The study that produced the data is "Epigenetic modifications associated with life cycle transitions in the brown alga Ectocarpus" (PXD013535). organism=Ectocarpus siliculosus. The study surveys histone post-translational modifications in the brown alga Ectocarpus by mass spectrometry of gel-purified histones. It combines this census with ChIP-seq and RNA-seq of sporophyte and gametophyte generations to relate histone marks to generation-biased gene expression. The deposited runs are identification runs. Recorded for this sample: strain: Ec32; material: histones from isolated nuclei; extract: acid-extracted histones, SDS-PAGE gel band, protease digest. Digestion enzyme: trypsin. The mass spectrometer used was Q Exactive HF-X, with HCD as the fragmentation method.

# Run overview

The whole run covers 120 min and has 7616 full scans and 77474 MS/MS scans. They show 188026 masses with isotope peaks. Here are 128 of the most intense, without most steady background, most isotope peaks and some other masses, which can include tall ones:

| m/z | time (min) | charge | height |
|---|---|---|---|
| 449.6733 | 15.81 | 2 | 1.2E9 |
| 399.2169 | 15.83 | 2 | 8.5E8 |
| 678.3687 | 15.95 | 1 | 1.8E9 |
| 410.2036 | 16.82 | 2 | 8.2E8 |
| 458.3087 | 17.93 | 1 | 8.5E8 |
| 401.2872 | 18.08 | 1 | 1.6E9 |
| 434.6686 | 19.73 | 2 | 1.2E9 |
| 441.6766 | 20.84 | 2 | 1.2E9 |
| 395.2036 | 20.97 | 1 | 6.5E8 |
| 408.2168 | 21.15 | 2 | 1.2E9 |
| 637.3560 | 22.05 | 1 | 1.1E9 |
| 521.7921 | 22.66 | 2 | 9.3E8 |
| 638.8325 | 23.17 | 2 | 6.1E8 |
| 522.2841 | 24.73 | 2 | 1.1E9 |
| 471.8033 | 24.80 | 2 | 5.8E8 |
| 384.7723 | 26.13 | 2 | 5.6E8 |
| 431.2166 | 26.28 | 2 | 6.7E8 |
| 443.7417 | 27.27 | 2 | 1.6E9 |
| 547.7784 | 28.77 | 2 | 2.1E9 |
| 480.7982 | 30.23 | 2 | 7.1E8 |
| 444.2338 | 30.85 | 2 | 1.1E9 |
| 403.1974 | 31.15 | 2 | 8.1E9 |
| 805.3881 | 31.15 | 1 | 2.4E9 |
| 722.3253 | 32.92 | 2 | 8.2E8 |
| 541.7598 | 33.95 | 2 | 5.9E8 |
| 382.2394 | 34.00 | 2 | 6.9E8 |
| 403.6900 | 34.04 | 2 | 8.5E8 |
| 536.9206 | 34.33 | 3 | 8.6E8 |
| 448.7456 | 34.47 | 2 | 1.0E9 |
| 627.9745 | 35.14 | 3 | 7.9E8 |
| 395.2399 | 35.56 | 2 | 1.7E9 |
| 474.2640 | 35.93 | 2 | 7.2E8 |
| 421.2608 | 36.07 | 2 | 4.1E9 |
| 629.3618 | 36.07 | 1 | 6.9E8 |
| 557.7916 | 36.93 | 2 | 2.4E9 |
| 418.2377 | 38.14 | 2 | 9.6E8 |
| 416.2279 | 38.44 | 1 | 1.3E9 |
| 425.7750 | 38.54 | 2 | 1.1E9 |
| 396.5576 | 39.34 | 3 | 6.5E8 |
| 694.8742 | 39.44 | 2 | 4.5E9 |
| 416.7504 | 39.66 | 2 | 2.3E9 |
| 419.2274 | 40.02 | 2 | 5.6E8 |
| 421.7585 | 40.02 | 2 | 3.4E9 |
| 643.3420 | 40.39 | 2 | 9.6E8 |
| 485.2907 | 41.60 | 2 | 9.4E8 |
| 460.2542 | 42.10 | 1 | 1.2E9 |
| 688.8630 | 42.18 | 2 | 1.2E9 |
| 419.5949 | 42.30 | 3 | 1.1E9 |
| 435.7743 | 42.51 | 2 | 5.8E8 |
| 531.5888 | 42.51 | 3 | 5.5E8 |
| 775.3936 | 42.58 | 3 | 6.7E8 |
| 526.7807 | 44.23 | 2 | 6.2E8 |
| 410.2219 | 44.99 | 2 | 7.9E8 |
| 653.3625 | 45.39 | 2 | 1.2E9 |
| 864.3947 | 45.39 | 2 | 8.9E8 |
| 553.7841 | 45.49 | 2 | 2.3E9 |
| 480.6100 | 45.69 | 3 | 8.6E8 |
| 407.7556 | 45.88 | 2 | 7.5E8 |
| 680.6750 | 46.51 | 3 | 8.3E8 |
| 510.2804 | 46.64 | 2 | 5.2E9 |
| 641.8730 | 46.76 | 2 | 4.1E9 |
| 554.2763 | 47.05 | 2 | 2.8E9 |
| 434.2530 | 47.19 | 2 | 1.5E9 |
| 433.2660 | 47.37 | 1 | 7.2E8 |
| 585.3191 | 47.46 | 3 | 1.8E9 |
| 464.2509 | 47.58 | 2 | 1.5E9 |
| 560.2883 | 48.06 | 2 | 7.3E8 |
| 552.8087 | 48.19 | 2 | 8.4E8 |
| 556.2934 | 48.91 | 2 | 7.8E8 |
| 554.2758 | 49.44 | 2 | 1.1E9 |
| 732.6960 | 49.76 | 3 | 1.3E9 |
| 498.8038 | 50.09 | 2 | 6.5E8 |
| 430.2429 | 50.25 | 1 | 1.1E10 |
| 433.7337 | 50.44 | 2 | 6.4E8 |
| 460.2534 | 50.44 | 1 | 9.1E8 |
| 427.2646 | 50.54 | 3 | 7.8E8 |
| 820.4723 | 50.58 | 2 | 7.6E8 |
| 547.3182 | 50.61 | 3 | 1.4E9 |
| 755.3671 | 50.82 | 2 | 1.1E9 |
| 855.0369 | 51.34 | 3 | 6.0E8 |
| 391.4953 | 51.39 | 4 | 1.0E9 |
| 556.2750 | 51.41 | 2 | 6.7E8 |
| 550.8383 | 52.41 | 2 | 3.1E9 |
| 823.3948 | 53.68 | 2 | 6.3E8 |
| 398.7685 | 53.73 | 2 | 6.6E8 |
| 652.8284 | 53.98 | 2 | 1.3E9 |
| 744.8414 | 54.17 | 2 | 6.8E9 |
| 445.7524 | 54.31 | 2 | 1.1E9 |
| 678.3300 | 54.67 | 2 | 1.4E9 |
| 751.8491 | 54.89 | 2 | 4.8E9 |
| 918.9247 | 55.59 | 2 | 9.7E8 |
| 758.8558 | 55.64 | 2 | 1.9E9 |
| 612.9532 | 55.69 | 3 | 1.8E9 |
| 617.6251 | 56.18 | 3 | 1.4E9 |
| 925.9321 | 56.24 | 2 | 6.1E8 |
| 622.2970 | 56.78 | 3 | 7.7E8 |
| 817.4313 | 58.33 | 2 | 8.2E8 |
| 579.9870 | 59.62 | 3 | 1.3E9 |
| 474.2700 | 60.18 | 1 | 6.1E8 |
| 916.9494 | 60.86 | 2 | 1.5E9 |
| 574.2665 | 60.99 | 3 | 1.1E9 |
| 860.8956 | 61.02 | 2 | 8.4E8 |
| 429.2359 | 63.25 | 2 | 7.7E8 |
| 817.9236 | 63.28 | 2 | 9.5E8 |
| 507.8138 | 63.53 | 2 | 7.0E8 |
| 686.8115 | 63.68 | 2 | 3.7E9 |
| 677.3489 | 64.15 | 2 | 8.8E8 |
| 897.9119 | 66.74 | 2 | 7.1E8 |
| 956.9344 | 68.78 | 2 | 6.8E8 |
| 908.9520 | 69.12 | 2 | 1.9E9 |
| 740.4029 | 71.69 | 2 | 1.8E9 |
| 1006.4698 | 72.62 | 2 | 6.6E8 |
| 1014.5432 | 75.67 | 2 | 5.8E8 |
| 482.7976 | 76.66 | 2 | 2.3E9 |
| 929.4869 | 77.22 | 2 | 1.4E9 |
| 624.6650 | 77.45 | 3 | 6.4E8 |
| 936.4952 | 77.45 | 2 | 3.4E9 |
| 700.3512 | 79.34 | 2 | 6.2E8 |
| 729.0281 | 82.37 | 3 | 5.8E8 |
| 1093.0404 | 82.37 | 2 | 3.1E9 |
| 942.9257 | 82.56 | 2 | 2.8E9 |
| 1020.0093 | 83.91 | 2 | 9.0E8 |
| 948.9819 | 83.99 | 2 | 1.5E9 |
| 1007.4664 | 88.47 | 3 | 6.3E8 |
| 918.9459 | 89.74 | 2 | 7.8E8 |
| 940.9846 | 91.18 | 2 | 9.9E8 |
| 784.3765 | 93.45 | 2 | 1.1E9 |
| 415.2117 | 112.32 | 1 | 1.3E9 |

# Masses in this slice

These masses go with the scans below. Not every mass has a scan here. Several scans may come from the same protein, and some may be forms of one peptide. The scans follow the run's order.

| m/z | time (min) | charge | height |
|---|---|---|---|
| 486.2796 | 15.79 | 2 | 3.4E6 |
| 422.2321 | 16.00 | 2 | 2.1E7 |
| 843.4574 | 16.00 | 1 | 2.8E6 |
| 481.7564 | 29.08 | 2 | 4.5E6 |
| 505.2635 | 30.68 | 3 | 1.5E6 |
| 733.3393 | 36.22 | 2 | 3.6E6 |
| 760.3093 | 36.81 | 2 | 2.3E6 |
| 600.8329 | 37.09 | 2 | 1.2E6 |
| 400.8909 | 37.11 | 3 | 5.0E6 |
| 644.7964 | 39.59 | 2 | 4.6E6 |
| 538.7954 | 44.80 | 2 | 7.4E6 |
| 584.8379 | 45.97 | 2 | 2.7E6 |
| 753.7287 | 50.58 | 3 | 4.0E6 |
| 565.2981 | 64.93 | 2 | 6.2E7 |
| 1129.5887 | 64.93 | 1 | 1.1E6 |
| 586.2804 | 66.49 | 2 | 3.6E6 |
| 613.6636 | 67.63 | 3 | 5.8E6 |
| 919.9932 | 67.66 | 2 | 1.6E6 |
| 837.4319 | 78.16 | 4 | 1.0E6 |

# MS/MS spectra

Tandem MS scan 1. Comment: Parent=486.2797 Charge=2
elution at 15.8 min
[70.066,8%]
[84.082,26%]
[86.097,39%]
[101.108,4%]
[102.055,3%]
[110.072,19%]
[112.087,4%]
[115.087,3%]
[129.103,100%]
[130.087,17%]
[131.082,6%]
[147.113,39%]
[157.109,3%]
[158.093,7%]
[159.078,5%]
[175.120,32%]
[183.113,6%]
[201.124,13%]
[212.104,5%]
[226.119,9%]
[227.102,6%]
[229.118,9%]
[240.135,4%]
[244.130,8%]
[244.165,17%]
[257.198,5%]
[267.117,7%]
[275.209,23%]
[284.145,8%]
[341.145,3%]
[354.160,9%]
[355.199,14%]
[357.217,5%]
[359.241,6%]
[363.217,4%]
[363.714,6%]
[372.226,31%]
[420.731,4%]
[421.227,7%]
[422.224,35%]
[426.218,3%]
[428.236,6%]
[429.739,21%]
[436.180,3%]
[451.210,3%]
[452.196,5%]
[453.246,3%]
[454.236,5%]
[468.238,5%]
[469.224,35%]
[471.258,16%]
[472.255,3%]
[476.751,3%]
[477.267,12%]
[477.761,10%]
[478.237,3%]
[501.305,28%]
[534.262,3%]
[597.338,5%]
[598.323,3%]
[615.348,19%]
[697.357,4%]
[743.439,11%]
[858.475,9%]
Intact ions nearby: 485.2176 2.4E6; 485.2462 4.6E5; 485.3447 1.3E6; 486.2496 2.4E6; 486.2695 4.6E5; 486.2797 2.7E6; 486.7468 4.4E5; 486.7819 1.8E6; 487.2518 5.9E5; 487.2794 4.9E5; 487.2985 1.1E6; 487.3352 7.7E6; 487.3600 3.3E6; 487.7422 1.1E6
Fragment assignments: y(1) = 147.113; y(2) = 275.209; y(4) = 501.305; y(5) = 615.348; y(6) = 743.439; y(6)++ = 372.226; y(7) = 858.475; y(7)++ = 429.739; b(2) = 229.118; b(3) = 357.217; b(4) = 471.258; b(6) = 697.357; y(1)-H2O = 129.103; y(1)-NH3 = 130.087; y(2)-H2O = 257.198; y(5)-H2O = 597.338; y(5)-NH3 = 598.323; y(6)-H2O++ = 363.217; y(6)-NH3++ = 363.714; y(7)-H2O++ = 420.731; y(7)-NH3++ = 421.227; b(4)-H2O = 453.246; b(4)-NH3 = 454.236; a(2) = 201.124; internal NP = 212.104; internal PE = 227.102; internal DK = 244.130; internal NPE = 341.145; internal PEK = 355.199; Imm-P = 70.066; Imm-K-NH3 = 84.082; Imm-L/I = 86.097; Imm-K = 101.108; Imm-E = 102.055
Likeliest peptide: LDKNPEKK, probability 0.99

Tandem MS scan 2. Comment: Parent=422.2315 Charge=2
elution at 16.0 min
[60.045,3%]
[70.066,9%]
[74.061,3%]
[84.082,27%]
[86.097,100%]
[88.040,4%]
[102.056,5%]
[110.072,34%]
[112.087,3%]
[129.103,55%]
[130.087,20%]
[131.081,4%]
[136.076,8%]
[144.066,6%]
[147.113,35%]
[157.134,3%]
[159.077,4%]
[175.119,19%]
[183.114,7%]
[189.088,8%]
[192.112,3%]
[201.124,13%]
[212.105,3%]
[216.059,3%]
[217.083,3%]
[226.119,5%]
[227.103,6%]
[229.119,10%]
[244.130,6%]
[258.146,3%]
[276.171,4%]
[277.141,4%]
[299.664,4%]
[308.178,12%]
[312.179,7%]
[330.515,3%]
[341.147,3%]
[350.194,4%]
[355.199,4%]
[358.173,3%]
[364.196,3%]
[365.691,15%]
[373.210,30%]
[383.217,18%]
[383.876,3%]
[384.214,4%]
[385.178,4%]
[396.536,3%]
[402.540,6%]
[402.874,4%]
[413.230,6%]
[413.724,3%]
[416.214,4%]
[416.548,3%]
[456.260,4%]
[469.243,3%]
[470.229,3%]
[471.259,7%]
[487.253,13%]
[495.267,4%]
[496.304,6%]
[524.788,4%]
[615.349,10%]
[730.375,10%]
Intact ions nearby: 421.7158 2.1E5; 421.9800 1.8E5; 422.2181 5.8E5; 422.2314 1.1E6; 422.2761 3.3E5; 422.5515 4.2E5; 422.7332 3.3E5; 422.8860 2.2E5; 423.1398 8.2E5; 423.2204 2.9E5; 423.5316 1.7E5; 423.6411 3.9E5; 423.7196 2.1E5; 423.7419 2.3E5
Compared with scan 1, this peptide measures about 128.10 Da lighter. Recurring here: that scan's b(2), b(4) and y(1). Moved by the same mass, divided by the ion's charge: scan 1's y(4) to 373.210 (y(3) here), y(5) to 487.253 (y(4) here), y(6) to 615.349 (y(5) here), y(6)++ to 308.178 (y(5)++ here), y(7) to 730.375 (y(6) here).
Fragment assignments: y(1) = 147.113; y(3) = 373.210; y(4) = 487.253; y(4)++ = 244.130; y(5) = 615.349; y(5)++ = 308.178; y(6) = 730.375; y(6)++ = 365.691; b(2) = 229.119; b(4) = 471.259; y(1)-H2O = 129.103; y(1)-NH3 = 130.087; y(2)-H2O = 258.146; y(3)-H2O = 355.199; y(4)-H2O = 469.243; y(4)-NH3 = 470.229; y(5)-NH3++ = 299.664; a(2) = 201.124; p-H2O++ = 413.230; p-NH3++ = 413.724; internal NP = 212.105; internal PE = 227.103; internal NPE = 341.147; internal DKN = 358.173; Imm-P = 70.066; Imm-K-NH3 = 84.082; Imm-L/I = 86.097; Imm-D = 88.040; Imm-E = 102.056
Likeliest peptide: LDKNPEK, probability 0.99

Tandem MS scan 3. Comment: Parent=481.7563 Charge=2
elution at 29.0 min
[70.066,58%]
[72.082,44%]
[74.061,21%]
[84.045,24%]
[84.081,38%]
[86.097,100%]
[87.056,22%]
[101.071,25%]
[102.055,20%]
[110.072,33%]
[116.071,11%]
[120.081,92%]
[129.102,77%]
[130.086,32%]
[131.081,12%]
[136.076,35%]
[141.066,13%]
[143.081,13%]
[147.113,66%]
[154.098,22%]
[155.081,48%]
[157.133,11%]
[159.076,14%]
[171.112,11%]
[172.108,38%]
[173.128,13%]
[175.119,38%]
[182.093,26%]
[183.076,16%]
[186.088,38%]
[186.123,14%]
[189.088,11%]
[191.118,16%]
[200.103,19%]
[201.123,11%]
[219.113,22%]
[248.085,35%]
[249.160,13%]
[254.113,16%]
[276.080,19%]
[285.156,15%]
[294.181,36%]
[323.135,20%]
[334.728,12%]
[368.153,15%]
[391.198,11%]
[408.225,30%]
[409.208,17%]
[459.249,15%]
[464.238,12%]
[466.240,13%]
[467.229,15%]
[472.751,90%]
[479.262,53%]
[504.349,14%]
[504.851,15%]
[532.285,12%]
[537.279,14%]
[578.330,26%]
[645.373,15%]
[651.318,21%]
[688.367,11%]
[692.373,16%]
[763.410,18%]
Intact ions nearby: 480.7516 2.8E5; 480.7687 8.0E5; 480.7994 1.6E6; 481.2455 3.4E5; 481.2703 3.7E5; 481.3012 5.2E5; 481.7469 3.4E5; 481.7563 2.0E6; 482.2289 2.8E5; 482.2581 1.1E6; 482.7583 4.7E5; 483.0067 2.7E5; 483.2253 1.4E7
Fragment assignments: y(1) = 147.113; y(2) = 294.181; y(3) = 408.225; y(4) = 479.262; y(5) = 578.330; y(6) = 692.373; y(7) = 763.410; b(2) = 200.103; y(1)-H2O = 129.102; y(1)-NH3 = 130.086; y(3)-NH3 = 391.198; b(2)-H2O = 182.093; b(2)-NH3 = 183.076; b(3)-NH3 = 254.113; b(4)-NH3 = 368.153; b(5)-H2O = 466.240; b(5)-NH3 = 467.229; b(6)-H2O = 537.279; b(7)-H2O = 651.318; a(1) = 101.071; a(2) = 172.108; p-H2O++ = 472.751; internal AA = 143.081; internal VA = 171.112; internal AN = 186.088; internal ANV = 285.156; Imm-V = 72.082; Imm-Q-NH3 = 84.045; Imm-K-NH3 = 84.081; Imm-N = 87.056; Imm-F = 120.081
Likeliest peptide: QAANVANFK, probability 0.99

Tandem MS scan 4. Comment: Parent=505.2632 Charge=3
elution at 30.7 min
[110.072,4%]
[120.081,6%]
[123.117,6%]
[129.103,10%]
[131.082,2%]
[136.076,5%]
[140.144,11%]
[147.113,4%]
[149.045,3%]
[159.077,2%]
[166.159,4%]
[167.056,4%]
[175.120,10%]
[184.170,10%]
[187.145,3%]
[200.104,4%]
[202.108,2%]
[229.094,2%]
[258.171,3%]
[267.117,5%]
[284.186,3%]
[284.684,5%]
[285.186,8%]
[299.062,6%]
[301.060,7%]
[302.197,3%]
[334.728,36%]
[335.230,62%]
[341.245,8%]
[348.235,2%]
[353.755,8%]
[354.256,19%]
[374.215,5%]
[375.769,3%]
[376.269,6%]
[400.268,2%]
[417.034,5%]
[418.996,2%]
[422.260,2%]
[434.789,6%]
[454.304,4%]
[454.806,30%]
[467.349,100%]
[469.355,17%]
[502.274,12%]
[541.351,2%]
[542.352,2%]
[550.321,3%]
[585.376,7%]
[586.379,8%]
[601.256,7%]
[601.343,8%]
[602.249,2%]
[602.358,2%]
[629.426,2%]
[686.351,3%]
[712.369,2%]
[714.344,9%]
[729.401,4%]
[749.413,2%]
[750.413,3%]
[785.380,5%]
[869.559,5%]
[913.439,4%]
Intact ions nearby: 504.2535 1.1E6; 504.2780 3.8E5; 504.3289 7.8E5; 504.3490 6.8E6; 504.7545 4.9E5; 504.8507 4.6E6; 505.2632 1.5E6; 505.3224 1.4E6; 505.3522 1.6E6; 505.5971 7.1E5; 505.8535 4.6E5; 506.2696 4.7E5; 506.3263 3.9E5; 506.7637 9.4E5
Fragment assignments: y(1) = 175.120; y(3) = 374.215; y(4) = 502.274; y(5) = 601.343; y(6) = 729.401; b(5) = 601.256; b(6) = 714.344; b(7) = 785.380; b(8) = 913.439; y(6)-NH3 = 712.369; a(6) = 686.351
Likeliest peptide: ERDEALAQVQAQR, probability 0.90

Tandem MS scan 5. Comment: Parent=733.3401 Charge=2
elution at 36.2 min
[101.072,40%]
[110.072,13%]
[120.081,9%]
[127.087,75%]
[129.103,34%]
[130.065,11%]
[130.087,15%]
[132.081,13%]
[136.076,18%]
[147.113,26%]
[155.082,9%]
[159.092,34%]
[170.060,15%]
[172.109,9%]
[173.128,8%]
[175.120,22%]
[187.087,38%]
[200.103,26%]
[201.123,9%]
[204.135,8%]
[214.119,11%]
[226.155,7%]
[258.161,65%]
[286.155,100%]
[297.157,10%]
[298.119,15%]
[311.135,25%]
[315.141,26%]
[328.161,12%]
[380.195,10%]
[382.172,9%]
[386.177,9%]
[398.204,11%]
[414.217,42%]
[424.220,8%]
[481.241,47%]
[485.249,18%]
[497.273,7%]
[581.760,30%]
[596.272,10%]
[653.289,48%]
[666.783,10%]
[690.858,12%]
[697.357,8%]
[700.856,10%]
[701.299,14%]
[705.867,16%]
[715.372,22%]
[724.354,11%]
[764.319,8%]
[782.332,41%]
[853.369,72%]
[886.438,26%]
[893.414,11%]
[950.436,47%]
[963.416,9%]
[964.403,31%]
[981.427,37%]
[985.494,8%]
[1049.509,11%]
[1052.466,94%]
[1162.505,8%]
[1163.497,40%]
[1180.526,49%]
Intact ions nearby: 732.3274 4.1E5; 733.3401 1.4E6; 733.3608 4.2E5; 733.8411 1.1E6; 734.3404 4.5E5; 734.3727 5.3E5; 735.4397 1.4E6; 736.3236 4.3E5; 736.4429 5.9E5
Fragment assignments: y(1) = 147.113; y(4) = 424.220; y(5) = 481.241; y(6) = 596.272; y(7) = 653.289; y(8) = 782.332; y(9) = 853.369; y(10) = 981.427; y(11) = 1052.466; y(12) = 1180.526; b(2) = 286.155; b(3) = 414.217; b(4) = 485.249; y(1)-H2O = 129.103; y(1)-NH3 = 130.087; y(8)-H2O = 764.319; y(10)-H2O = 963.416; y(10)-NH3 = 964.403; y(12)-H2O = 1162.505; y(12)-NH3 = 1163.497; y(12)-H2O++ = 581.760; a(2) = 258.161; internal QA-CO = 172.109; internal QA = 200.103; internal QAQ = 328.161; Imm-Q = 101.072; Imm-Y = 136.076; Imm-W = 159.092
Likeliest peptide: VWQAQAEGDGGGYK, probability 0.99

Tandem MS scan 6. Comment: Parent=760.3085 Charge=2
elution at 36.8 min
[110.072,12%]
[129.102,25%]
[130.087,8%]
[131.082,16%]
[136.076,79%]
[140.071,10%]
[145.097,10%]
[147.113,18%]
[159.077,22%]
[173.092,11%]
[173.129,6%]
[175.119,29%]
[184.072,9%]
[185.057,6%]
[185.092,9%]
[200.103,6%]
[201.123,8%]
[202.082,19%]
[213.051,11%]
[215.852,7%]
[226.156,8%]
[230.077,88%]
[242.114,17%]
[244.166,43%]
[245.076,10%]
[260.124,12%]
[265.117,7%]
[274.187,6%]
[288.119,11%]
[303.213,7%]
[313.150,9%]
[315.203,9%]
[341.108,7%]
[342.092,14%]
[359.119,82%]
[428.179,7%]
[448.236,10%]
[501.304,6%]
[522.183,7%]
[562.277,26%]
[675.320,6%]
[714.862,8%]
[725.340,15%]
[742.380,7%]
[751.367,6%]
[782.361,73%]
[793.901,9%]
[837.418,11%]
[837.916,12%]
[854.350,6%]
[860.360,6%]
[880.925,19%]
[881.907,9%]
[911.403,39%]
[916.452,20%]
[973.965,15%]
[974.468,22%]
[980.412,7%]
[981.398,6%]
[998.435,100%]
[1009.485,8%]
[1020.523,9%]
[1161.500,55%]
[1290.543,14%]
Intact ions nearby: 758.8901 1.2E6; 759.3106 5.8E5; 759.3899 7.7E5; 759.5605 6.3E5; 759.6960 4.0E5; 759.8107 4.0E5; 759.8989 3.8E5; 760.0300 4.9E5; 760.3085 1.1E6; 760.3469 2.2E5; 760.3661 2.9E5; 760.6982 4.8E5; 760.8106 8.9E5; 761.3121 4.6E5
Fragment assignments: y(1) = 175.119; y(2) = 274.187; y(3) = 448.236; y(4) = 562.277; y(5) = 725.340; y(6) = 782.361; y(7) = 911.403; y(8) = 998.435; y(9) = 1161.500; y(10) = 1290.543; b(2) = 230.077; b(3) = 359.119; b(4) = 522.183; b(2)-NH3 = 213.051; b(3)-H2O = 341.108; b(3)-NH3 = 342.092; a(2) = 202.082; internal DE = 245.076; Imm-Y = 136.076
Likeliest peptide: NDEYSEGYNC[Propionamide]VR, probability 0.90

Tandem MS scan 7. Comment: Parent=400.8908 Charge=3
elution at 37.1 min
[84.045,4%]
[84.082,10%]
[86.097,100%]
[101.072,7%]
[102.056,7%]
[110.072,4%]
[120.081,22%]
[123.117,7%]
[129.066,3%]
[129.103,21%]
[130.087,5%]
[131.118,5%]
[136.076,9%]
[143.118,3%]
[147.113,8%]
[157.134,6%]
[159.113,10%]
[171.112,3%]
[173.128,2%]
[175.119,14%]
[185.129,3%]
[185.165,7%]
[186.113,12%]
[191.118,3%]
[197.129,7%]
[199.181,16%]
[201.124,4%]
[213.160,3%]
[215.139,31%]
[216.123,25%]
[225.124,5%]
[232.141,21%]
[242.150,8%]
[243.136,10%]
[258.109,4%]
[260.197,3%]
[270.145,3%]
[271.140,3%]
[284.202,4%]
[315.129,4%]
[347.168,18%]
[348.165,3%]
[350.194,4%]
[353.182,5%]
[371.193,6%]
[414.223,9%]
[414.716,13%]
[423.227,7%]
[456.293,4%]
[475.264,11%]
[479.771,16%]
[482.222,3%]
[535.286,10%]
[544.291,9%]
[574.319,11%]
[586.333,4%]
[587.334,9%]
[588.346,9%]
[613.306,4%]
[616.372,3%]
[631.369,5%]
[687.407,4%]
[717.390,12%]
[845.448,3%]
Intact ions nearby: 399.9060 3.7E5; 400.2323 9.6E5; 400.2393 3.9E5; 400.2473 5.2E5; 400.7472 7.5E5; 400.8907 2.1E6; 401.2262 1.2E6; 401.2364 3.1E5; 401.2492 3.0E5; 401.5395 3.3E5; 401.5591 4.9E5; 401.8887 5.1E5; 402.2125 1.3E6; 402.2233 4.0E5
Fragment assignments: y(1) = 175.119; y(2) = 232.141; y(3) = 347.168; y(4) = 475.264; y(5) = 588.346; y(6) = 717.390; y(7) = 845.448; y(7)++ = 423.227; y(8)++ = 479.771; y(9)++ = 544.291; b(2) = 243.136; y(6)-H2O++ = 350.194; y(7)-H2O++ = 414.223; y(7)-NH3++ = 414.716; y(9)-H2O++ = 535.286; b(2)-H2O = 225.124; a(2) = 215.139; internal LQ = 242.150; internal QE = 258.109; internal ELQ-H2O = 353.182; internal ELQ = 371.193; Imm-E-H2O = 84.045; Imm-K-NH3 = 84.082; Imm-L/I = 86.097; Imm-Q = 101.072; Imm-E = 102.056
Likeliest peptide: LELQEIKN[Deamidated]GR, probability 0.99

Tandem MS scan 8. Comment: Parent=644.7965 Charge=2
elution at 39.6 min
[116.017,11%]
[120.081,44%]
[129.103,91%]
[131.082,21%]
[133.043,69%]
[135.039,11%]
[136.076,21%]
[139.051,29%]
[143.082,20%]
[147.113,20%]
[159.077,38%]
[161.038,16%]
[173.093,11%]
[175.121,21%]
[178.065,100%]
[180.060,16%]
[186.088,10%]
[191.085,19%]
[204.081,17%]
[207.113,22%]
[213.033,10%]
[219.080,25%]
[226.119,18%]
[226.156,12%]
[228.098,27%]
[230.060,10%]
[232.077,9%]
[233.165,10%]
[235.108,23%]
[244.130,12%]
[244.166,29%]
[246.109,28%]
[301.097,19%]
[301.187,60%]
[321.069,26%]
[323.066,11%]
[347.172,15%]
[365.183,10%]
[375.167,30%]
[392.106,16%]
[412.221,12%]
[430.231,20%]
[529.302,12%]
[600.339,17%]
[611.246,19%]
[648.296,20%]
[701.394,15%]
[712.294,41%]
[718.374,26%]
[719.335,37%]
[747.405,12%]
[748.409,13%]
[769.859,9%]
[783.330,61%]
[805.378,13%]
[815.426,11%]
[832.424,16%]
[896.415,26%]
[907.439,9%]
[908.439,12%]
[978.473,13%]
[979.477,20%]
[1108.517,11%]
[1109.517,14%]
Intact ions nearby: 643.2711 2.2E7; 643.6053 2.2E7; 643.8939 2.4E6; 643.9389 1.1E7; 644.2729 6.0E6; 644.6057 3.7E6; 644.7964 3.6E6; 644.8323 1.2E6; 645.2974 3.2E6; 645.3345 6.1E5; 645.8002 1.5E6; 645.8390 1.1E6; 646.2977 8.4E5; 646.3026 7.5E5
Fragment assignments: y(1) = 175.121; y(5) = 611.246; y(6) = 712.294; y(7) = 783.330; y(8) = 896.415; b(2) = 159.077; b(3) = 246.109; y(6)-CH4SO = 648.296; y(7)-CH4SO = 719.335; b(3)-H2O = 228.098; b(4)-H2O = 375.167; a(2) = 131.082; Imm-F = 120.081
Likeliest peptide: SASFLATSSM[Oxidation]DR, probability 0.99

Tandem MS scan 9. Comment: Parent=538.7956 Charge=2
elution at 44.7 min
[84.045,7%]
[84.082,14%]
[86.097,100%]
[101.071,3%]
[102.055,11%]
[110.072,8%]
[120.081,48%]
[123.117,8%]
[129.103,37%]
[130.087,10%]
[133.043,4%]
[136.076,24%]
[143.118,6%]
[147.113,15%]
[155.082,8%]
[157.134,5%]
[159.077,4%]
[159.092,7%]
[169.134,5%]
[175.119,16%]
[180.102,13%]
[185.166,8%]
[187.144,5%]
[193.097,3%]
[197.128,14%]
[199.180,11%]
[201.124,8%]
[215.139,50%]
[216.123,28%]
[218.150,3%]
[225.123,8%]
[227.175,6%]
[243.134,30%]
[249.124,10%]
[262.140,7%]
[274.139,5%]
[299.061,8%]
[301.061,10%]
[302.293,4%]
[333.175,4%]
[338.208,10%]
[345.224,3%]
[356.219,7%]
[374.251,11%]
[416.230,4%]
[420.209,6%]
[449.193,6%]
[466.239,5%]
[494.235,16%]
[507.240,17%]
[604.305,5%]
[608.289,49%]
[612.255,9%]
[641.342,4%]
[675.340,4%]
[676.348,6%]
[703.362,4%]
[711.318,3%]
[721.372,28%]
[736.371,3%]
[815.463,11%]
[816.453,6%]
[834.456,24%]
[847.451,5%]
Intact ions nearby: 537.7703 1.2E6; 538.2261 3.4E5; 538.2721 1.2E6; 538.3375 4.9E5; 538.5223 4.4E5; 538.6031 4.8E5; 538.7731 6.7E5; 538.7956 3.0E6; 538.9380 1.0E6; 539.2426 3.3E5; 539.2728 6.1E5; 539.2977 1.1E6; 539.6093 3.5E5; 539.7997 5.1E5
Fragment assignments: y(1) = 147.113; y(2) = 262.140; y(3) = 333.175; y(4) = 420.209; y(5) = 507.240; y(6) = 608.289; y(7) = 721.372; y(8) = 834.456; b(2) = 243.134; b(3) = 356.219; y(1)-H2O = 129.103; y(1)-NH3 = 130.087; y(7)-H2O = 703.362; y(8)-H2O = 816.453; b(2)-H2O = 225.123; b(3)-H2O = 338.208; a(1) = 102.055; a(2) = 215.139; internal SA = 159.077; internal LL-CO = 199.180; internal LL = 227.175; Imm-E-H2O = 84.045; Imm-K-NH3 = 84.082; Imm-L/I = 86.097
Likeliest peptide: ELLLTSSADK, probability 0.99

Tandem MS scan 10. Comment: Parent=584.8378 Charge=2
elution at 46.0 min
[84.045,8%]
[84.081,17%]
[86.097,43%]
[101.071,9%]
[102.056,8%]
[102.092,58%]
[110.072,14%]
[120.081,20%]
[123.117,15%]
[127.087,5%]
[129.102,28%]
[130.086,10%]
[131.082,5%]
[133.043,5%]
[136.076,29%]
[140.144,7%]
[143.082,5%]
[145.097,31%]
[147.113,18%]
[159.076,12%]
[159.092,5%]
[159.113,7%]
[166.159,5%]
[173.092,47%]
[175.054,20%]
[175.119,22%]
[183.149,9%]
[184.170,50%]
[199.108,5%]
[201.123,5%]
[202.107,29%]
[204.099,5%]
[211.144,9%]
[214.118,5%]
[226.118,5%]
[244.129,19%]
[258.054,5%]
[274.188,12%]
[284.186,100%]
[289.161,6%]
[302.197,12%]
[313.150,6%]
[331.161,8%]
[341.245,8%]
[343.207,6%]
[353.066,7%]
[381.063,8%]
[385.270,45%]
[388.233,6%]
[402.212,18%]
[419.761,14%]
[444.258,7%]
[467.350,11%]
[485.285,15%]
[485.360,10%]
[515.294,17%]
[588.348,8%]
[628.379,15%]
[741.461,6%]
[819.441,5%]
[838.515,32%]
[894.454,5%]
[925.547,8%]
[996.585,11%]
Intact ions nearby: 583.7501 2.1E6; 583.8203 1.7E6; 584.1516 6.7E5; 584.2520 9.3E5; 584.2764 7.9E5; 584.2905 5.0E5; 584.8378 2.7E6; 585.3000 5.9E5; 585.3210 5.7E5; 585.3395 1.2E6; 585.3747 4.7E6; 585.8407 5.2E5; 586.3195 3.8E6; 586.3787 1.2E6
Fragment assignments: y(1) = 175.119; y(3) = 343.207; y(4) = 444.258; y(5) = 515.294; y(6) = 628.379; y(7) = 741.461; y(8) = 838.515; y(8)++ = 419.761; y(9) = 925.547; y(10) = 996.585; b(2) = 173.092; b(3) = 244.129; b(4) = 331.161; b(3)-H2O = 226.118; b(4)-H2O = 313.150; a(2) = 145.097; Imm-L/I = 86.097
Likeliest peptide: TAASPLLATPAR, probability 0.99

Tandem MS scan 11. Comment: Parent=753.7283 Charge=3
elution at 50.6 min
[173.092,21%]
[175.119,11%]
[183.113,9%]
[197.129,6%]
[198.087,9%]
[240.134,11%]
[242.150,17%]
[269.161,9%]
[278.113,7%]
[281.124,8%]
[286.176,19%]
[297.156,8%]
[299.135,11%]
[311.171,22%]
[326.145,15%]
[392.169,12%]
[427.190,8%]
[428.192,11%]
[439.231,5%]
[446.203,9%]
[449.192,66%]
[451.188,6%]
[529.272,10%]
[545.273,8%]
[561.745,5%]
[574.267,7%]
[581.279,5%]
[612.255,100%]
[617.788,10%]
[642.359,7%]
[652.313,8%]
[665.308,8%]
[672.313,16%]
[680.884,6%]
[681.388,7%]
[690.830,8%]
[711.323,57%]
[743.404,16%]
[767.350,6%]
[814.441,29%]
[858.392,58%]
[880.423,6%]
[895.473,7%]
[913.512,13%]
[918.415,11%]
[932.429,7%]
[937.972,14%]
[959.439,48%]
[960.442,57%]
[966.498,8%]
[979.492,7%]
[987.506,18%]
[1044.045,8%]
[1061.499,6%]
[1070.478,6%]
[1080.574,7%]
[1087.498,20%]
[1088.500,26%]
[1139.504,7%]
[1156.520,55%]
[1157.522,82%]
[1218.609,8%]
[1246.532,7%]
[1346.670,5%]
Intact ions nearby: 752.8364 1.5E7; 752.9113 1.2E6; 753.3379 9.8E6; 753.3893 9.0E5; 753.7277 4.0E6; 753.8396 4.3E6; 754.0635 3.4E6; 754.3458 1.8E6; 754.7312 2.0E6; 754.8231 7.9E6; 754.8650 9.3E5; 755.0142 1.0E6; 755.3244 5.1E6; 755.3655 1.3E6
Fragment assignments: y(5) = 529.272; y(6) = 642.359; y(7) = 743.404; y(8) = 814.441; y(9) = 913.512; y(18)++ = 987.506; y(19)++ = 1044.045; b(2) = 173.092; b(3) = 286.176; b(11) = 1218.609; b(12) = 1346.670
Likeliest peptide: TAIVFDRDTQAQVATLSGHTK, probability 0.90

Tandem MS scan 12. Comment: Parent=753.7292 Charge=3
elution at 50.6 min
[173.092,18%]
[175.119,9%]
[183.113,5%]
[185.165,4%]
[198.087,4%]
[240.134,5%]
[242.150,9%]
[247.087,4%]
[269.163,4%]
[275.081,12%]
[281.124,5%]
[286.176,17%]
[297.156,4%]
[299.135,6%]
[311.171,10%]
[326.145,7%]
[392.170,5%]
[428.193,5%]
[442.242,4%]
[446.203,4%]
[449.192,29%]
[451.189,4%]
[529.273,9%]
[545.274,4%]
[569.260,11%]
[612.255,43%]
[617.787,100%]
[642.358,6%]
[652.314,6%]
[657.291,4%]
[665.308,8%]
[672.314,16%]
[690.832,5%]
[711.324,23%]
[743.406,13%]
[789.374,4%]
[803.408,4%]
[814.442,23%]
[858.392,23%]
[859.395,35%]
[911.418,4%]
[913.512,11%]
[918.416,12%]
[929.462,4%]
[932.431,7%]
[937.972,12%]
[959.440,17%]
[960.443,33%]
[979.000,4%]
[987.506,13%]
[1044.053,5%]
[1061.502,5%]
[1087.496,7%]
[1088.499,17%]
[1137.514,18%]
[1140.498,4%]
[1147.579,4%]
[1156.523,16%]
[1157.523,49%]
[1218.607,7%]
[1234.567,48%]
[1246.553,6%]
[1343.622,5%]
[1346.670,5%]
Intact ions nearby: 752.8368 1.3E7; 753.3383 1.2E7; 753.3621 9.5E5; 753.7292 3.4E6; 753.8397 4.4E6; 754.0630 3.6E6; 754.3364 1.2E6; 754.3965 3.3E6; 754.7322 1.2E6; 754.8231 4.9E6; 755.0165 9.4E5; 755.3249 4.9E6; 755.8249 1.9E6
The same precursor as scan 11 and at about the same time. Recurring here: that scan's b(12), y(5), y(6), y(7), y(8), y(9), y(18)++ and y(19)++.
Fragment assignments: y(4) = 442.242; y(5) = 529.273; y(6) = 642.358; y(7) = 743.406; y(8) = 814.442; y(9) = 913.512; y(18)++ = 987.506; y(19)++ = 1044.053; b(2) = 173.092; b(3) = 286.176; b(10) = 1147.579; b(11) = 1218.607; b(12) = 1346.670; y(18)-NH3++ = 979.000
Likeliest peptide: TAIVFDRDTQAQVATLSGHTK, probability 0.99

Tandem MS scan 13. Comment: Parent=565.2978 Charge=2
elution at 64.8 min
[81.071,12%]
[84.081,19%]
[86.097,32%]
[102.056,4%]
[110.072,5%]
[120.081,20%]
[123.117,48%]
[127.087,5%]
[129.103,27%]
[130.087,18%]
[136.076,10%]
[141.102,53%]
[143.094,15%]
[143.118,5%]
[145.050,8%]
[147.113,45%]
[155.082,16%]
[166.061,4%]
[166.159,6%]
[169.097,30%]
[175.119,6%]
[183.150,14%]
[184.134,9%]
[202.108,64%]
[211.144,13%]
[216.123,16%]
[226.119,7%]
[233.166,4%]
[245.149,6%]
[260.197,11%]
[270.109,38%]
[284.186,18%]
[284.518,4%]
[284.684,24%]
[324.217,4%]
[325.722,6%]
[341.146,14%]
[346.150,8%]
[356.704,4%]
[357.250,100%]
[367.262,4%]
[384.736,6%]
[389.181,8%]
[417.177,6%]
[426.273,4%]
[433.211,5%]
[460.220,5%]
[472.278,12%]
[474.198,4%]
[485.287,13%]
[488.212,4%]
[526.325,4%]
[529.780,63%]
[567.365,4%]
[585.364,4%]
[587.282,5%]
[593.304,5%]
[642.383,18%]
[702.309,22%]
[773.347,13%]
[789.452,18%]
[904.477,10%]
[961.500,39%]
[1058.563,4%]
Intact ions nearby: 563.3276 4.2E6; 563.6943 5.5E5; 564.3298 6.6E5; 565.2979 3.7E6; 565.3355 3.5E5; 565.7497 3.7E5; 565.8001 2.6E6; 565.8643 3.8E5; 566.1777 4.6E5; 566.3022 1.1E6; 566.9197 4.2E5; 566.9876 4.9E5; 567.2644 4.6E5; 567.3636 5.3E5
Fragment assignments: y(1) = 147.113; y(2) = 260.197; y(3) = 357.250; y(4) = 472.278; y(5) = 585.364; y(6) = 642.383; y(7) = 789.452; y(8) = 904.477; y(9) = 961.500; y(10) = 1058.563; y(10)++ = 529.780; b(2) = 169.097; b(3) = 226.119; b(4) = 341.146; b(5) = 488.212; b(8) = 773.347; y(1)-H2O = 129.103; y(1)-NH3 = 130.087; a(2) = 141.102; a(5) = 460.220; internal PG-CO = 127.087; internal PG = 155.082; internal PL-CO = 183.150; internal PL = 211.144; internal PGD = 270.109; internal PGDF = 417.177; internal DFGI = 433.211; internal PGDFG = 474.198; internal PGDFGI = 587.282; Imm-K-NH3 = 84.081; Imm-L/I = 86.097; Imm-F = 120.081
Likeliest peptide: APGDFGIDPLK, probability 0.99

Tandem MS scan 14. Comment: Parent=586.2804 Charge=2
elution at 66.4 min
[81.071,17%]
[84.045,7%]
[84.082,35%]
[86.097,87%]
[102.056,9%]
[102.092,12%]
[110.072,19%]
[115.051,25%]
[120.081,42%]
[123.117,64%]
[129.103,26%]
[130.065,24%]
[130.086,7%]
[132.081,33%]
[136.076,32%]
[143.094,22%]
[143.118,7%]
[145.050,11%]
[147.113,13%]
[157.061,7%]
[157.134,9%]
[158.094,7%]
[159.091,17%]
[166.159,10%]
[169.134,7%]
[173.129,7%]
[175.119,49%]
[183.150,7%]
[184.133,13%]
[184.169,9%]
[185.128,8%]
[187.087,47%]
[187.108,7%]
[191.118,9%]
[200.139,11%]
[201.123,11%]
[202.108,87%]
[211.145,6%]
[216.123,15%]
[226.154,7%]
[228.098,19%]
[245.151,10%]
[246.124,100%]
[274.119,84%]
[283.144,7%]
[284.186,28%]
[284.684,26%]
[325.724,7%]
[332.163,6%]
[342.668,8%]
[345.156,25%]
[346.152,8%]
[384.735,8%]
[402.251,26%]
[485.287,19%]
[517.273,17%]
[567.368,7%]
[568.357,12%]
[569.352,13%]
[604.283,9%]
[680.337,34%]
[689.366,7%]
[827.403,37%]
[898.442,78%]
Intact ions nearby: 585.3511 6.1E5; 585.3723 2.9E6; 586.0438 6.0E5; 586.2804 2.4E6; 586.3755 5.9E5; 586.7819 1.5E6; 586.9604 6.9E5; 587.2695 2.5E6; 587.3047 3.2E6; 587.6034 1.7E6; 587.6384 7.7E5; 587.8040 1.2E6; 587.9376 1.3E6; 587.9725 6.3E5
Fragment assignments: y(1) = 175.119; y(3) = 402.251; y(4) = 517.273; y(5) = 680.337; y(6) = 827.403; y(7) = 898.442; b(2) = 274.119; b(3) = 345.156; y(1)-NH3 = 158.094; a(2) = 246.124; Imm-L/I = 86.097; Imm-F = 120.081; Imm-Y = 136.076; Imm-W = 159.091
Likeliest peptide: SWAFYDINR, probability 0.99

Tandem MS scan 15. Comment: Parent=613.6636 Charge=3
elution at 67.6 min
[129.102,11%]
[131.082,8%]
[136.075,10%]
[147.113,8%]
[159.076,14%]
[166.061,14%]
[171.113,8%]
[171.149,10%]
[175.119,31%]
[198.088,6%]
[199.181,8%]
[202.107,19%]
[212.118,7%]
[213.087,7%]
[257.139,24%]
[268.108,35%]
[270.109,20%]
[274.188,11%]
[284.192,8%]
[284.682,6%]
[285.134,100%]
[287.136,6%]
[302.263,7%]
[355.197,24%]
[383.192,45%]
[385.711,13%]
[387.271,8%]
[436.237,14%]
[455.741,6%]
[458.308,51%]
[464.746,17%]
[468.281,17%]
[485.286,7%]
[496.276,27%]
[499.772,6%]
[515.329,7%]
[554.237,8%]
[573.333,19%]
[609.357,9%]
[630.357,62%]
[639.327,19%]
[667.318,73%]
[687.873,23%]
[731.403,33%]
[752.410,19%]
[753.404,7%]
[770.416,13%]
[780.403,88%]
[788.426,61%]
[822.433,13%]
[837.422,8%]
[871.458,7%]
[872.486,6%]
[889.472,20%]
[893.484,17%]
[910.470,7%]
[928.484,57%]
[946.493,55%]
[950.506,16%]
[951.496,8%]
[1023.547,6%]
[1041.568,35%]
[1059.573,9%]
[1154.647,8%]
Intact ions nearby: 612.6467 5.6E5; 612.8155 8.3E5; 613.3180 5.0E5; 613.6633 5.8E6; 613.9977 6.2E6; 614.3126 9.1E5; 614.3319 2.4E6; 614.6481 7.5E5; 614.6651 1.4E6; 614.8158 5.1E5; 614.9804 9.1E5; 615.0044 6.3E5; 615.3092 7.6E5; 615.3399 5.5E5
Fragment assignments: y(1) = 175.119; y(2) = 274.188; y(3) = 387.271; y(4) = 458.308; y(5) = 573.333; y(6) = 630.357; y(7) = 731.403; y(8) = 788.426; y(9) = 889.472; y(10) = 946.493; y(11) = 1059.573; b(2) = 285.134; b(5) = 554.237; b(6) = 667.318; b(7) = 780.403; b(8) = 893.484; b(9) = 950.506; y(8)-H2O = 770.416; y(8)-H2O++ = 385.711; y(9)-H2O = 871.458; y(9)-H2O++ = 436.237; y(10)-H2O = 928.484; y(10)-H2O++ = 464.746; y(11)-H2O = 1041.568; y(12)-H2O = 1154.647; a(2) = 257.139; a(6) = 639.327; a(7) = 752.410; internal GT-CO = 131.082; internal GT = 159.076; internal GL = 171.113; internal PD = 213.087; internal PDG = 270.109; internal PDGL = 383.192; internal PDGLI = 496.276; internal PDGLIL = 609.357
Likeliest peptide: FHPDGLILGTGTGDALVR, probability 0.99

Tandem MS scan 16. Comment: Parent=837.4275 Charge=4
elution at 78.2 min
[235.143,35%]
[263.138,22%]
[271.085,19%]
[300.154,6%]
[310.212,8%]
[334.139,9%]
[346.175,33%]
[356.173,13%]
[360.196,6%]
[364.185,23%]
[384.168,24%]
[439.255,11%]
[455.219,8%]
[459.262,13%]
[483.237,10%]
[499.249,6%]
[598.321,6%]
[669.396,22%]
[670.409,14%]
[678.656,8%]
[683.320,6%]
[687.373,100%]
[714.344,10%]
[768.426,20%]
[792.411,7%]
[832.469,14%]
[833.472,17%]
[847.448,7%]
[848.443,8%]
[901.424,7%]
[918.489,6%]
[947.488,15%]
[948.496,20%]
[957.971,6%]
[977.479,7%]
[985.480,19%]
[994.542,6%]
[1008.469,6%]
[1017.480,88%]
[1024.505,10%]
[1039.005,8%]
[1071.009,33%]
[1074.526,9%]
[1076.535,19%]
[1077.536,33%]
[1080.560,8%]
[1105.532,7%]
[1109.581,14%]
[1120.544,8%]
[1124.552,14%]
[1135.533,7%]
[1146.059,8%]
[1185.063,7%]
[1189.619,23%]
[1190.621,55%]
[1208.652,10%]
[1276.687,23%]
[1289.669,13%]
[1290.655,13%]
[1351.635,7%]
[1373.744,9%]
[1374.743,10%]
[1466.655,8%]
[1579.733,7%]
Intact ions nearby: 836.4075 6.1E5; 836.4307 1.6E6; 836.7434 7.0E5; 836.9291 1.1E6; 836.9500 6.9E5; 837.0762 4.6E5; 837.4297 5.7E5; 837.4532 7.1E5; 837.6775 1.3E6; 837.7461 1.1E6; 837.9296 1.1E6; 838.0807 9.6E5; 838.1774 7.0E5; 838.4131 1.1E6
Fragment assignments: no ion series assigned
Likeliest peptide: not identified

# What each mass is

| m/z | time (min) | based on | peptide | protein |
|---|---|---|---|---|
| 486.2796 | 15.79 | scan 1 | LDKNPEKK | LHCP25 |
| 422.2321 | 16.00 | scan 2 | LDKNPEK | LHCP25 |
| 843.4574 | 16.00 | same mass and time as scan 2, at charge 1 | LDKNPEK | LHCP25 |
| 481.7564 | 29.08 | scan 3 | QAANVANFK | Pre-mRNA-processing factor 19 (D7G8G6) |
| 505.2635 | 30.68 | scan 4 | ERDEALAQVQAQR | Pre-mRNA-processing factor 19 (D7G8G6) |
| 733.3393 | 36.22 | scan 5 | VWQAQAEGDGGGYK | Pre-mRNA-processing factor 19 (D7G8G6) |
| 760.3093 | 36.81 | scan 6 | NDEYSEGYNC[Propionamide]VR | Pre-mRNA-processing factor 19 (D7G8G6) |
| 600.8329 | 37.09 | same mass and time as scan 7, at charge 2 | LELQEIKN[Deamidated]GR | LHCP25 |
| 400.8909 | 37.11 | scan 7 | LELQEIKN[Deamidated]GR | LHCP25 |
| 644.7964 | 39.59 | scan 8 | SASFLATSSM[Oxidation]DR | Pre-mRNA-processing factor 19 (D7G8G6) |
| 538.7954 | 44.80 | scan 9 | ELLLTSSADK | Pre-mRNA-processing factor 19 (D7G8G6) |
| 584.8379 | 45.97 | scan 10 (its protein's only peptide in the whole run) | TAASPLLATPAR | Uncharacterized protein (D7FWH3) (rests on one peptide) |
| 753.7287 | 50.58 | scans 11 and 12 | TAIVFDRDTQAQVATLSGHTK | Pre-mRNA-processing factor 19 (D7G8G6) |
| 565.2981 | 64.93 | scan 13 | APGDFGIDPLK | LHCP25 |
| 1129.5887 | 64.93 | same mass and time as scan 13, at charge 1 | APGDFGIDPLK | LHCP25 |
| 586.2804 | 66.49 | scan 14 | SWAFYDINR | Pre-mRNA-processing factor 19 (D7G8G6) |
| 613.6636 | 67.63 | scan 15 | FHPDGLILGTGTGDALVR | Pre-mRNA-processing factor 19 (D7G8G6) |
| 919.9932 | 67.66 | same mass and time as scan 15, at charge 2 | FHPDGLILGTGTGDALVR | Pre-mRNA-processing factor 19 (D7G8G6) |
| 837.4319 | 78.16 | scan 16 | not assigned | - |

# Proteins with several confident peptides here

- Scans 1, 2, 7 and 13: 4 peptides of Light harvesting complex protein (LHCP25, D8LDT7). These scans cover residues 166-184 and 187-196 of its 222 residues.
- Scans 3, 4, 5, 6, 8, 9, 11, 12, 14 and 15: 9 peptides of Pre-mRNA-processing factor 19 (Esi_0089_0051, D7G8G6). These scans cover residues 127-139, 243-263, 275-284, 288-301, 333-341, 350-379, 385-393 and 490-501 of its 509 residues.